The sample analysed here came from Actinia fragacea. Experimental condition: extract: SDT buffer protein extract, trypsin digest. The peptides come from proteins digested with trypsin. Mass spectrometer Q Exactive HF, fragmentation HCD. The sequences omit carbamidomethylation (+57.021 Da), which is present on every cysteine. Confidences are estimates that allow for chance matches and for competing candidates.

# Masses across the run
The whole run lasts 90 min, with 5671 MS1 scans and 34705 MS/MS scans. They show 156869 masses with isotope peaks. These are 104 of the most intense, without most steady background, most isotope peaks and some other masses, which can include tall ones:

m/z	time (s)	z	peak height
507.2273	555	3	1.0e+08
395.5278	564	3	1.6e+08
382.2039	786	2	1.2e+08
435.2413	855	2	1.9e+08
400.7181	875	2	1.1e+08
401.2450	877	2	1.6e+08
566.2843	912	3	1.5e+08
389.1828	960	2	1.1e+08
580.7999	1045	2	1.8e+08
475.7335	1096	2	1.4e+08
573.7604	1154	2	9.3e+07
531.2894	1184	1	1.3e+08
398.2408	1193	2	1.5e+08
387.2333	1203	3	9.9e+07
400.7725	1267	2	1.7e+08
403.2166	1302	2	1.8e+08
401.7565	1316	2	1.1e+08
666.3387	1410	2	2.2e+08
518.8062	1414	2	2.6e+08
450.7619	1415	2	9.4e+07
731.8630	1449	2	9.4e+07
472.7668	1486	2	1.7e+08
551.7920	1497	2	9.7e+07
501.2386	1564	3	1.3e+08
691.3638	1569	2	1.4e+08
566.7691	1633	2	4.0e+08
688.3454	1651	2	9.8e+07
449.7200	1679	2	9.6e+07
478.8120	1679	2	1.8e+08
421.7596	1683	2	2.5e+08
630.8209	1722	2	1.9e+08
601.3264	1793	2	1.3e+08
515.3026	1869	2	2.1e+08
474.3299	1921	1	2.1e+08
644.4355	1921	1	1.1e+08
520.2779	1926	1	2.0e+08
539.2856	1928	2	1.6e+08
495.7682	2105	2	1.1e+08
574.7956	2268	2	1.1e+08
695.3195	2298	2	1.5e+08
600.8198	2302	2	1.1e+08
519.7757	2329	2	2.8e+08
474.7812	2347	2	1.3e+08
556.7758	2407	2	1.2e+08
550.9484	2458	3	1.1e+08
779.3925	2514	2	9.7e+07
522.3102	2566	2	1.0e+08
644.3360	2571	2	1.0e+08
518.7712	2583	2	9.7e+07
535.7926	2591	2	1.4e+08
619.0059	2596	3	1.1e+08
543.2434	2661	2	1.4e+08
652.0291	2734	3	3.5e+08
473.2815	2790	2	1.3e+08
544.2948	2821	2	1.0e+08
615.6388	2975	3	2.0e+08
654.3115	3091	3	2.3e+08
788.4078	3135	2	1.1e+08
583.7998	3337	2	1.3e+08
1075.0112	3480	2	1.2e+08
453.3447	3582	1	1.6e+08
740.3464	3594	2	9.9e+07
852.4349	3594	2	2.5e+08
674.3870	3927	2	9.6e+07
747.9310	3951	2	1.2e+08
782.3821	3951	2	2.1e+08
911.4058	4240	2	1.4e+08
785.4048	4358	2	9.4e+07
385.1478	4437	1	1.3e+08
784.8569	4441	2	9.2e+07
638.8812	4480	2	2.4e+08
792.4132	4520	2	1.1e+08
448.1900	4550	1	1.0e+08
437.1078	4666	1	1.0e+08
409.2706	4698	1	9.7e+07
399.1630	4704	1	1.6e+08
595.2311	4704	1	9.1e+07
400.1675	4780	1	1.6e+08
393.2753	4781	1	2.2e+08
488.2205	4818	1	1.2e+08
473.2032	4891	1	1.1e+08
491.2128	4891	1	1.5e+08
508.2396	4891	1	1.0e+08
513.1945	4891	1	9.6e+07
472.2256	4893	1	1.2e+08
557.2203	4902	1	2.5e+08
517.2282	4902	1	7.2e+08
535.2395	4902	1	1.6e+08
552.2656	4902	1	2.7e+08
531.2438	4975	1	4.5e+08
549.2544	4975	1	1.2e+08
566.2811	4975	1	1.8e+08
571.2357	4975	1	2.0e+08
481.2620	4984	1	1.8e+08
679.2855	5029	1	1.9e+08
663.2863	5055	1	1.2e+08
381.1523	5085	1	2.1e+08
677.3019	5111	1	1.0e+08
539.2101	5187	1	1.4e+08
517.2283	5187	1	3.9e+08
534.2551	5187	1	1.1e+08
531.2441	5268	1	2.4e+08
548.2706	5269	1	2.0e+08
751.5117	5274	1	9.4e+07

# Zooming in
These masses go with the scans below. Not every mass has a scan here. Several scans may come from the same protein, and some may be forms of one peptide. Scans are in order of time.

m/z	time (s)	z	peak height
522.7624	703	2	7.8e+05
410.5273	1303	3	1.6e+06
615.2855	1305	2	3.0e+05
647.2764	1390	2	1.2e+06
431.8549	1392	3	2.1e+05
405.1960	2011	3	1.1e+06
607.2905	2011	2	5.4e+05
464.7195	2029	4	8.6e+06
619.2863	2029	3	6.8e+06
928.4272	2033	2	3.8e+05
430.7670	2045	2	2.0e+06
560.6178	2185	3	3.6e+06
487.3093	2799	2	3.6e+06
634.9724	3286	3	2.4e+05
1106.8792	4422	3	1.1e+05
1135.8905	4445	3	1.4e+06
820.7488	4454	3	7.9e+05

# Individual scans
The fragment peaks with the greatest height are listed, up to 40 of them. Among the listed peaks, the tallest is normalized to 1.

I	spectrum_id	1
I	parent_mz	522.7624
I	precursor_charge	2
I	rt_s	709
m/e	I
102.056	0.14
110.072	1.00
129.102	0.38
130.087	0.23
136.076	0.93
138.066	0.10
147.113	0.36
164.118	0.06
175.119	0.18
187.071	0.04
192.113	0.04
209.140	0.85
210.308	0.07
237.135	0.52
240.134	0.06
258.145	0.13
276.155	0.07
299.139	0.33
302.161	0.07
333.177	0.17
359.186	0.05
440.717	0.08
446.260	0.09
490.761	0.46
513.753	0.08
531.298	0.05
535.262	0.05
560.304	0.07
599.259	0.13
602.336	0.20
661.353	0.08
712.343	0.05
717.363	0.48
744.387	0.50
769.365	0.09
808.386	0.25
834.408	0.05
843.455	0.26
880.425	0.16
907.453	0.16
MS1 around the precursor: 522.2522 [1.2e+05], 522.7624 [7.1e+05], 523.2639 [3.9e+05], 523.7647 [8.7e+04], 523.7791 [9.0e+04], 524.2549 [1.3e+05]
Potential peptides:
1) HVM[Oxidation]TNLGEK, very high
Annotation: [(102.056, "Imm-E"), (110.072, "Imm-H"), (129.102, "y1-H2O"), (130.087, "y1-NH3"), (147.113, "y1"), (187.071, "internal GE"), (209.140, "a2"), (237.135, "b2"), (258.145, "y2-H2O"), (276.155, "y2"), (333.177, "y3"), (446.260, "y4"), (490.761, "prec-CH4SO++"), (513.753, "prec-H2O++"), (535.262, "b5-CH4SO"), (560.304, "y5"), (599.259, "b5"), (661.353, "y6"), (712.343, "b6"), (744.387, "y7-CH4SO"), (769.365, "b7"), (808.386, "y7"), (834.408, "b8-CH4SO"), (843.455, "y8-CH4SO"), (907.453, "y8")]

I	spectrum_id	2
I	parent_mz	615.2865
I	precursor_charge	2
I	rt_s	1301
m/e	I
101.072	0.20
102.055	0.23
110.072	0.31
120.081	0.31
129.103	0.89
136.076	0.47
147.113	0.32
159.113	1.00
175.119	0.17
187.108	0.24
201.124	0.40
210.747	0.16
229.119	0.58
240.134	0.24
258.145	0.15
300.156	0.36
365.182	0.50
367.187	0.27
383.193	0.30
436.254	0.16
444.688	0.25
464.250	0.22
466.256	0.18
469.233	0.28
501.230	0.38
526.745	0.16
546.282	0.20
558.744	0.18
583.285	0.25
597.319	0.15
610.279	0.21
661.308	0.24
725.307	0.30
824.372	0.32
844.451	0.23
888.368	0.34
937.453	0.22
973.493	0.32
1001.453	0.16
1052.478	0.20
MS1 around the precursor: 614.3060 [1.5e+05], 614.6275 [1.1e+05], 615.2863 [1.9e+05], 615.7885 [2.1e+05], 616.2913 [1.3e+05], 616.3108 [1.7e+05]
Potential peptides:
1) IDLYDCM[Oxidation]RK, very high
Annotation: [(129.103, "y1-H2O"), (136.076, "Imm-Y"), (147.113, "y1"), (201.124, "a2"), (229.119, "b2"), (444.688, "y6++"), (469.233, "y7-CH4SO++"), (501.230, "y7++"), (526.745, "y8-CH4SO++"), (546.282, "y4-CH4SO"), (558.744, "y8++"), (583.285, "prec-CH4SO++"), (610.279, "y4"), (661.308, "y5-CH4SO"), (725.307, "y5"), (824.372, "y6-CH4SO"), (888.368, "y6"), (937.453, "y7-CH4SO"), (1001.453, "y7"), (1052.478, "y8-CH4SO")]

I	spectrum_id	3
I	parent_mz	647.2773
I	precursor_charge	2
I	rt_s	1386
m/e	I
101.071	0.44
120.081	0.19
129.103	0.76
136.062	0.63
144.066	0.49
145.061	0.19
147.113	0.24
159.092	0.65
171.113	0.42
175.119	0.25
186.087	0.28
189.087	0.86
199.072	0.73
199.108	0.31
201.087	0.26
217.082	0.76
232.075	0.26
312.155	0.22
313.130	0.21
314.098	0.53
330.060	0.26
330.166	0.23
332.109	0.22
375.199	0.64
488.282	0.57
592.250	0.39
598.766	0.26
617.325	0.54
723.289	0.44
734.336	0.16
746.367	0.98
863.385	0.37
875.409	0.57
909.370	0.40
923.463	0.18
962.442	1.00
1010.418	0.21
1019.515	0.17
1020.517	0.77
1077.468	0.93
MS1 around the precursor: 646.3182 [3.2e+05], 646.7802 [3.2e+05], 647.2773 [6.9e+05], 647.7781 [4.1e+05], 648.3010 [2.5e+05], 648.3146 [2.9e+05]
Potential peptides:
1) DTDSEEEIREA, very high
Annotation: [(189.087, "a2"), (199.072, "b2-H2O"), (201.087, "y2-H2O"), (217.082, "b2"), (314.098, "b3-H2O"), (332.109, "b3"), (375.199, "y3"), (488.282, "y4"), (617.325, "y5"), (746.367, "y6"), (875.409, "y7"), (962.442, "y8"), (1077.468, "y9")]

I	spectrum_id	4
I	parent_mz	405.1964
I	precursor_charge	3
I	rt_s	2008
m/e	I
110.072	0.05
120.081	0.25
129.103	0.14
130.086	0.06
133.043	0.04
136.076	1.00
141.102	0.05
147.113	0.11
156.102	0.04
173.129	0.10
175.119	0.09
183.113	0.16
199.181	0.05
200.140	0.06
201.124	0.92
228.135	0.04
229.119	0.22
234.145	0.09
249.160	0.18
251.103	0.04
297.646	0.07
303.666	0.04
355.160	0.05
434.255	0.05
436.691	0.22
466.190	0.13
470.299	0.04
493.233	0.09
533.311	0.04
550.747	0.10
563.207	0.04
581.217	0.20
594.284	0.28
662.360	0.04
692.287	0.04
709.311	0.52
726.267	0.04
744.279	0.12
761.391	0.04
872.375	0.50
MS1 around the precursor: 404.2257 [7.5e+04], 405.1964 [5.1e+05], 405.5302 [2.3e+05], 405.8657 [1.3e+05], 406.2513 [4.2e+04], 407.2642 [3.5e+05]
Compared with scan 2, this peptide measures about 15.99 Da lighter. Recurring here: scan 2's b2 and y1. Moved by the same mass, divided by the ion's charge: that scan's y4 to 594.284, y5 to 709.311, y6 to 872.375, y6++ to 436.691, y7++ to 493.233.
Potential peptides:
1) IDLYDCMRK, very high
Annotation: [(129.103, "y1-H2O"), (130.086, "y1-NH3"), (133.043, "Imm-C(cam)"), (136.076, "Imm-Y"), (147.113, "y1"), (201.124, "a2"), (229.119, "b2"), (297.646, "y4++"), (355.160, "y5++"), (434.255, "y3"), (436.691, "y6++"), (493.233, "y7++"), (550.747, "y8++"), (563.207, "internal DCMR"), (594.284, "y4"), (692.287, "y5-NH3"), (709.311, "y5"), (872.375, "y6")]

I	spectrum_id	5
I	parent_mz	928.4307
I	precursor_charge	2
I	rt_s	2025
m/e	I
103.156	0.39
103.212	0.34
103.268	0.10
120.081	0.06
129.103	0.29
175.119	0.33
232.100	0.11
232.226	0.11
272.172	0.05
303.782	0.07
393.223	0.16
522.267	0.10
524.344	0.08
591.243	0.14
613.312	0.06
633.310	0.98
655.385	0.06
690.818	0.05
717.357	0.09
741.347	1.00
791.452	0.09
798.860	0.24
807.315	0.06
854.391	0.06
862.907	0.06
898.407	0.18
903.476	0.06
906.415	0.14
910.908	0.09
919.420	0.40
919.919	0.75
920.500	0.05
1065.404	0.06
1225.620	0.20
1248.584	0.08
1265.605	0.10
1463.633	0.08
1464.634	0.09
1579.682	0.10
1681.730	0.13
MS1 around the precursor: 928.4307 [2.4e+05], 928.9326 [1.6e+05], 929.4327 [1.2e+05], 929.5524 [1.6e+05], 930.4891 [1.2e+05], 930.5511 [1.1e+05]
Potential peptides:
1) MKDTDSEEEIREAFR, very high
Annotation: [(120.081, "Imm-F"), (175.119, "y1"), (393.223, "y3"), (522.267, "y4"), (591.243, "b5"), (633.310, "y10++"), (690.818, "y11++"), (741.347, "y12++"), (791.452, "y6"), (798.860, "y13++"), (807.315, "b7"), (854.391, "y14-NH3++"), (862.907, "y14++"), (903.476, "y7-NH3"), (919.420, "prec-H2O++"), (919.919, "prec-NH3++"), (920.500, "y7"), (1065.404, "b9"), (1248.584, "y10-NH3"), (1265.605, "y10"), (1463.633, "b12"), (1464.634, "b12 iso1"), (1579.682, "y13-NH3"), (1681.730, "b14")]

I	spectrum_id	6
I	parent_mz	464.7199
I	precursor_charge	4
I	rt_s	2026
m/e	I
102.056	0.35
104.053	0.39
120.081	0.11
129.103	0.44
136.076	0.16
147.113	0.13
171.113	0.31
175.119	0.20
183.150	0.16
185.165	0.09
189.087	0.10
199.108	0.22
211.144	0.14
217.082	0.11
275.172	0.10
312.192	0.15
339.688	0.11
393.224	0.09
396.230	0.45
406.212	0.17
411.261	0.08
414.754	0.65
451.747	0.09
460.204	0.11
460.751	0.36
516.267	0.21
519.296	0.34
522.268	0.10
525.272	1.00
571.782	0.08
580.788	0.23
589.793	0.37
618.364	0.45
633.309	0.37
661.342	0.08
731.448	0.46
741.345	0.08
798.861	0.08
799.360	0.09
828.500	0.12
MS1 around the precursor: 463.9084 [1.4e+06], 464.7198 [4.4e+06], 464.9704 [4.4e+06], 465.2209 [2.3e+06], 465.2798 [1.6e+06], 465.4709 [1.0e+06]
The same neutral mass as scan 5, in a different charge state and at about the same time. The peaks in common include scan 5's y1, y3, y4, y10++, y12++ and y13++.
Potential peptides:
1) MKDTDSEEEIREAFR, very high
Annotation: [(102.056, "Imm-E"), (104.053, "Imm-M"), (120.081, "Imm-F"), (175.119, "y1"), (189.087, "internal DT-CO"), (217.082, "internal DT"), (339.688, "y5++"), (393.224, "y3"), (396.230, "y6++"), (451.747, "y7-H2O++"), (460.204, "internal KDTD"), (460.751, "y7++"), (516.267, "y8-H2O++"), (522.268, "y4"), (525.272, "y8++"), (580.788, "y9-H2O++"), (589.793, "y9++"), (633.309, "y10++"), (661.342, "y5-NH3"), (741.345, "y12++"), (798.861, "y13++"), (799.360, "y13++ iso1")]

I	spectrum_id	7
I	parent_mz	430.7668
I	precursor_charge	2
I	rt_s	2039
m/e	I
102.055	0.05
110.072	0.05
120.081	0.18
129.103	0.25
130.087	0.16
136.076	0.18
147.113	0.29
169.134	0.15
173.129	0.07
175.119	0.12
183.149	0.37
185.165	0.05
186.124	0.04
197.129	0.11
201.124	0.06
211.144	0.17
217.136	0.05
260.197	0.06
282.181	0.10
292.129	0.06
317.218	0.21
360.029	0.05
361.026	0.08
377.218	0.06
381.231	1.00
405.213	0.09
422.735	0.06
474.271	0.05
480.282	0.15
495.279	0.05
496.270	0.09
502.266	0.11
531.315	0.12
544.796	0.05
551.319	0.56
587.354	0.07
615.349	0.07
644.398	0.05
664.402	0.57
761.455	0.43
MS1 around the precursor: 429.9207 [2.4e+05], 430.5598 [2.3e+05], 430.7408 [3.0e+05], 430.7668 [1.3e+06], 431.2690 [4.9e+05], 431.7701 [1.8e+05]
Potential peptides:
1) VPLAYGIK, very high
Annotation: [(129.103, "y1-H2O"), (130.087, "y1-NH3"), (136.076, "Imm-Y"), (147.113, "y1"), (169.134, "a2"), (183.149, "internal PL-CO"), (197.129, "b2"), (211.144, "internal PL"), (260.197, "y2"), (282.181, "internal PLA"), (292.129, "internal AYG"), (317.218, "y3"), (381.231, "y7++"), (405.213, "internal LAYG"), (480.282, "y4"), (502.266, "internal PLAYG"), (551.319, "y5"), (615.349, "internal PLAYGI"), (664.402, "y6"), (761.455, "y7")]

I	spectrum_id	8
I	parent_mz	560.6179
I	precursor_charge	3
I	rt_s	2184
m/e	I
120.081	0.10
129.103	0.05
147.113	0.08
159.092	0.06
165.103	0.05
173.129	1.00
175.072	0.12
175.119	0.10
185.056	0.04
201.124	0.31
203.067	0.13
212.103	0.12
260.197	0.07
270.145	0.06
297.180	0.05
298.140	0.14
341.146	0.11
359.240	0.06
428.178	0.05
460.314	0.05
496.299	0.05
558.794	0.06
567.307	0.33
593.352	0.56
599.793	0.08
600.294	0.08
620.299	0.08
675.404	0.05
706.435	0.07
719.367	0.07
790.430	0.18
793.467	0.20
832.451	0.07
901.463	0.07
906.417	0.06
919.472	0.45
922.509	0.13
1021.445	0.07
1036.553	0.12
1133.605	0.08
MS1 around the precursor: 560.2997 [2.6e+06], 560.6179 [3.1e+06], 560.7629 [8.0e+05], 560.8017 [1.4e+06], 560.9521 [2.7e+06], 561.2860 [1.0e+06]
Potential peptides:
1) DSLSGSPNESLPHALR, very high
Annotation: [(175.072, "a2"), (175.119, "y1"), (185.056, "b2-H2O"), (203.067, "b2"), (297.180, "y5++"), (298.140, "b3-H2O"), (341.146, "internal PNE"), (359.240, "y3"), (428.178, "internal SPNE"), (496.299, "y4"), (558.794, "y10-NH3++"), (567.307, "y10++"), (593.352, "y5"), (706.435, "y6"), (793.467, "y7"), (922.509, "y8"), (1036.553, "y9"), (1133.605, "y10")]

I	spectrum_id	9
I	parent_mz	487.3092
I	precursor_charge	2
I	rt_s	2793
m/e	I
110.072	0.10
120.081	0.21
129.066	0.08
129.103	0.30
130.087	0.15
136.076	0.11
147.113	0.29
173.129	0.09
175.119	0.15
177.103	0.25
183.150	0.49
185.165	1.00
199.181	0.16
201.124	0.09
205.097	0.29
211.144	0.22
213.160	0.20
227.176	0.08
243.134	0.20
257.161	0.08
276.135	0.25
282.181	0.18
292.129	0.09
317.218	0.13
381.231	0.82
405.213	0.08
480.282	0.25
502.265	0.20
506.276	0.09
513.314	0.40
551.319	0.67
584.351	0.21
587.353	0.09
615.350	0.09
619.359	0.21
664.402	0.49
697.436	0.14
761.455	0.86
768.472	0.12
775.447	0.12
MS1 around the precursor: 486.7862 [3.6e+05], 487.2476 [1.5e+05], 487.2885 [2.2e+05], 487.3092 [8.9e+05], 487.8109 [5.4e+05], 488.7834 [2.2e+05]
Compared with scan 7, this peptide measures about 113.08 Da heavier. The peaks in common include scan 7's y1, y3, y4, y5, y6, y7 and y7++.
Potential peptides:
1) LVPLAYGIK, very high
Annotation: [(129.103, "y1-H2O"), (130.087, "y1-NH3"), (136.076, "Imm-Y"), (147.113, "y1"), (183.150, "internal PL-CO"), (185.165, "a2"), (211.144, "internal PL"), (213.160, "b2"), (282.181, "internal PLA"), (292.129, "internal AYG"), (317.218, "y3"), (381.231, "y7++"), (405.213, "internal LAYG"), (480.282, "y4"), (502.265, "internal PLAYG"), (551.319, "y5"), (615.350, "internal PLAYGI"), (664.402, "y6"), (761.455, "y7")]

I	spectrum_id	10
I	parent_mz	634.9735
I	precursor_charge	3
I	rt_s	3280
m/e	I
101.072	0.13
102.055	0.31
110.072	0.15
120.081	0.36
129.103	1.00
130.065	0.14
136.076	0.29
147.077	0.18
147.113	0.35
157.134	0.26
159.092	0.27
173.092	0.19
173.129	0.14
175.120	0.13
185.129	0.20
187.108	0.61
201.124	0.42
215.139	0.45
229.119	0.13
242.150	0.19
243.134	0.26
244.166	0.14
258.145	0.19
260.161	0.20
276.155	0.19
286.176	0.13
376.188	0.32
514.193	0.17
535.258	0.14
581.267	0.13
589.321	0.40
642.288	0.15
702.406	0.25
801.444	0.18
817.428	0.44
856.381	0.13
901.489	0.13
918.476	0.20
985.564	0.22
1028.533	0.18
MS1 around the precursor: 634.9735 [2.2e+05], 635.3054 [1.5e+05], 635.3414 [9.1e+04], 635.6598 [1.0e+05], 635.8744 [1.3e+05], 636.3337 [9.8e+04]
Potential peptides:
1) DVKPWDDETDLAEIEK, high
Annotation: [(102.055, "Imm-E"), (129.103, "y1-H2O"), (147.113, "y1"), (159.092, "Imm-W"), (187.108, "a2"), (258.145, "y2-H2O"), (276.155, "y2"), (514.193, "internal PWDD"), (589.321, "y5"), (702.406, "y6"), (817.428, "y7"), (856.381, "b7"), (918.476, "y8")]

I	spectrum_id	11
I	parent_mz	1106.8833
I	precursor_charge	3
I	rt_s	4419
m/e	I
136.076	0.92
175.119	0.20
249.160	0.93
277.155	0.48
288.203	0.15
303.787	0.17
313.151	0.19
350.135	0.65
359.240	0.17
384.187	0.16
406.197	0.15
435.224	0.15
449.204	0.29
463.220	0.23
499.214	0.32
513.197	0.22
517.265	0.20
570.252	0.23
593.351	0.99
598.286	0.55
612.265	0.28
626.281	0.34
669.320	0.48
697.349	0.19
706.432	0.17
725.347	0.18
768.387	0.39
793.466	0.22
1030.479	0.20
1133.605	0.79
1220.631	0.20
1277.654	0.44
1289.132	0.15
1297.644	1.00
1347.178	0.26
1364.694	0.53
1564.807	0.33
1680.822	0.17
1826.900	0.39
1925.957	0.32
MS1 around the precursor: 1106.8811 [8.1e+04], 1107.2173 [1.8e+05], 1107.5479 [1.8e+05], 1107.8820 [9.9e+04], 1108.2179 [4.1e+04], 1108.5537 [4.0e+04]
Compared with scan 8, this peptide measures about 1638.80 Da heavier. Shared peaks include scan 8's y1, y3, y5, y6, y7 and y10.
Potential peptides:
1) YIEGYVPSQADAVVFDSLSGSPNESLPHALR, very high
Annotation: [(136.076, "Imm-Y"), (175.119, "y1"), (249.160, "a2"), (277.155, "b2"), (288.203, "y2"), (313.151, "internal PSQ"), (350.135, "internal EGY"), (359.240, "y3"), (384.187, "internal PSQA"), (406.197, "b3"), (435.224, "a4"), (449.204, "internal EGYV"), (463.220, "b4"), (499.214, "internal PSQAD"), (570.252, "internal PSQADA"), (593.351, "y5"), (598.286, "a5"), (626.281, "b5"), (706.432, "y6"), (725.347, "b6"), (793.466, "y7"), (1133.605, "y10"), (1220.631, "y11"), (1277.654, "y12"), (1289.132, "y25-NH3++"), (1297.644, "y25++"), (1347.178, "y26++"), (1364.694, "y13"), (1564.807, "y15"), (1826.900, "y17"), (1925.957, "y18")]

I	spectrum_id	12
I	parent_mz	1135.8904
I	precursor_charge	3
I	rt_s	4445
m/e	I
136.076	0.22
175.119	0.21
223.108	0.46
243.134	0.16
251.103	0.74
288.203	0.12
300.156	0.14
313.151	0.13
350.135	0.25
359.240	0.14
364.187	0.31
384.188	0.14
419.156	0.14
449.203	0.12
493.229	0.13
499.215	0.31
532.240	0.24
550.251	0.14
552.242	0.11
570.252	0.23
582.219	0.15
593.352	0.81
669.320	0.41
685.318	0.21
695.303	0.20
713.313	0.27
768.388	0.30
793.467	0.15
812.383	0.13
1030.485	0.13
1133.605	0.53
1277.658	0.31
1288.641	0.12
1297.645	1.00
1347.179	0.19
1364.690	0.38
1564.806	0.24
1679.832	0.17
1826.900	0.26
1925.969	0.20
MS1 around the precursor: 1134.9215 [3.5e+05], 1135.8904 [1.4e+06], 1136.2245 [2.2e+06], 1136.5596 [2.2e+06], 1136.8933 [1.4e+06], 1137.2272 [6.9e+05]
Relative to scan 11, this peptide measures about 87.02 Da heavier. Shared peaks include that scan's y10, y12, y13, y15, y17, y18, y25++ and y26++. Shifted by that mass: that scan's b3 to 493.229 (b4 here), b4 to 550.251 (b5 here), b5 to 713.313 (b6 here), b6 to 812.383 (b7 here).
Potential peptides:
1) SYIEGYVPSQADAVVFDSLSGSPNESLPHALR, very high
Annotation: [(136.076, "Imm-Y"), (175.119, "y1"), (223.108, "a2"), (243.134, "internal IE"), (251.103, "b2"), (288.203, "y2"), (300.156, "internal IEG"), (313.151, "internal PSQ"), (350.135, "internal EGY"), (359.240, "y3"), (364.187, "b3"), (384.188, "internal PSQA"), (449.203, "internal EGYV"), (493.229, "b4"), (499.215, "internal PSQAD"), (532.240, "b5-H2O"), (550.251, "b5"), (570.252, "internal PSQADA"), (593.352, "y5"), (685.318, "a6"), (695.303, "b6-H2O"), (713.313, "b6"), (793.467, "y7"), (812.383, "b7"), (1133.605, "y10"), (1277.658, "y12"), (1288.641, "y25-H2O++"), (1297.645, "y25++"), (1347.179, "y26++"), (1364.690, "y13"), (1564.806, "y15"), (1679.832, "y16"), (1826.900, "y17"), (1925.969, "y18")]

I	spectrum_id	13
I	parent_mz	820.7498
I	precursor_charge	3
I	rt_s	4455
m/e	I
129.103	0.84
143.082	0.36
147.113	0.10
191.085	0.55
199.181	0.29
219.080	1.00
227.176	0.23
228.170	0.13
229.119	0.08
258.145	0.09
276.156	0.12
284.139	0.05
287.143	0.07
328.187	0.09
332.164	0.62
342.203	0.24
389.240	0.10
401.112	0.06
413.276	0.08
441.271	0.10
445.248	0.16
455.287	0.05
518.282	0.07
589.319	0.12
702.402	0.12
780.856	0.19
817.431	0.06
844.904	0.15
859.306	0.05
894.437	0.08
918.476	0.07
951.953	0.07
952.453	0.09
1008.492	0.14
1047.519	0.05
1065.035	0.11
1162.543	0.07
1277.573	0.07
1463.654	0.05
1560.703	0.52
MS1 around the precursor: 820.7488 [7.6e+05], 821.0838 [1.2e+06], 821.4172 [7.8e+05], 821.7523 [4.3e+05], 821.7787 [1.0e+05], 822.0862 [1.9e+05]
Compared with scan 10, the neutral mass is about 557.33 Da heavier. The peaks in common include that scan's y1, y2, y5, y6, y7 and y8.
Potential peptides:
1) SMIILDVKPWDDETDLAEIEK, very high
Annotation: [(129.103, "y1-H2O"), (147.113, "y1"), (191.085, "a2"), (199.181, "internal II-CO"), (219.080, "b2"), (227.176, "internal II"), (228.170, "internal VK"), (229.119, "internal LD"), (258.145, "y2-H2O"), (276.156, "y2"), (284.139, "internal PW"), (328.187, "internal LDV"), (332.164, "b3"), (342.203, "internal ILD"), (389.240, "y3"), (441.271, "internal ILDV"), (445.248, "b4"), (455.287, "internal IILD"), (518.282, "y4"), (589.319, "y5"), (702.402, "y6"), (780.856, "y13++"), (817.431, "y7"), (844.904, "y14++"), (894.437, "y15++"), (918.476, "y8"), (951.953, "y16++"), (952.453, "y16++ iso1"), (1008.492, "y17++"), (1047.519, "y9"), (1065.035, "y18++"), (1162.543, "y10"), (1277.573, "y11"), (1463.654, "y12"), (1560.703, "y13")]

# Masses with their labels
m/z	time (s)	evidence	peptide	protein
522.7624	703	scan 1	HVM[Oxidation]TNLGEK	Calmodulin-like protein 12 (A0A6P8J6M5)
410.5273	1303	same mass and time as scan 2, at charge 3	IDLYDCM[Oxidation]RK	Uncharacterized protein LOC116303925 (A0A6P8IT01)
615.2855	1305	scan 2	IDLYDCM[Oxidation]RK	Uncharacterized protein LOC116303925 (A0A6P8IT01)
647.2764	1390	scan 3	DTDSEEEIREA	Calmodulin-like protein 12 (A0A6P8J6M5)
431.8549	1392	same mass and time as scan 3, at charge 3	DTDSEEEIREA	Calmodulin-like protein 12 (A0A6P8J6M5)
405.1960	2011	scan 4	IDLYDCMRK	Uncharacterized protein LOC116303925 (A0A6P8IT01)
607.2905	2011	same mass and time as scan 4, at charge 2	IDLYDCMRK	Uncharacterized protein LOC116303925 (A0A6P8IT01)
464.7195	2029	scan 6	MKDTDSEEEIREAFR	Calmodulin-like protein 12 (A0A6P8J6M5)
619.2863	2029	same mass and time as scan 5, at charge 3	MKDTDSEEEIREAFR	Calmodulin-like protein 12 (A0A6P8J6M5)
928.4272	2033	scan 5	MKDTDSEEEIREAFR	Calmodulin-like protein 12 (A0A6P8J6M5)
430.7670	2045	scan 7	VPLAYGIK	Elongation factor 1-beta (A0A6P8HZ19)
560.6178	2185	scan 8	DSLSGSPNESLPHALR	Elongation factor 1-beta (A0A6P8HZ19)
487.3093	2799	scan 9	LVPLAYGIK	Elongation factor 1-beta (A0A6P8HZ19)
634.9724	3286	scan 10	DVKPWDDETDLAEIEK	Elongation factor 1-beta (A0A6P8HZ19)
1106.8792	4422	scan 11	YIEGYVPSQADAVVFDSLSGSPNESLPHALR	Elongation factor 1-beta (A0A6P8HZ19)
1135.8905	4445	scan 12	SYIEGYVPSQADAVVFDSLSGSPNESLPHALR	Elongation factor 1-beta (A0A6P8HZ19)
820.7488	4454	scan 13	SMIILDVKPWDDETDLAEIEK	Elongation factor 1-beta (A0A6P8HZ19)

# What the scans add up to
- Scans 1, 3, 5 and 6: 3 peptides of Calmodulin-like protein 12 (LOC116309061, A0A6P8J6M5, Actinia tenebrosa). These scans cover residues 108-116 and 375-389 of its 447 residues.
- Scans 7, 8, 9, 10, 11, 12 and 13: 7 peptides of Elongation factor 1-beta (LOC116294457, A0A6P8HZ19, Actinia tenebrosa). These scans cover residues 23-54, 141-161 and 178-186 of its 226 residues.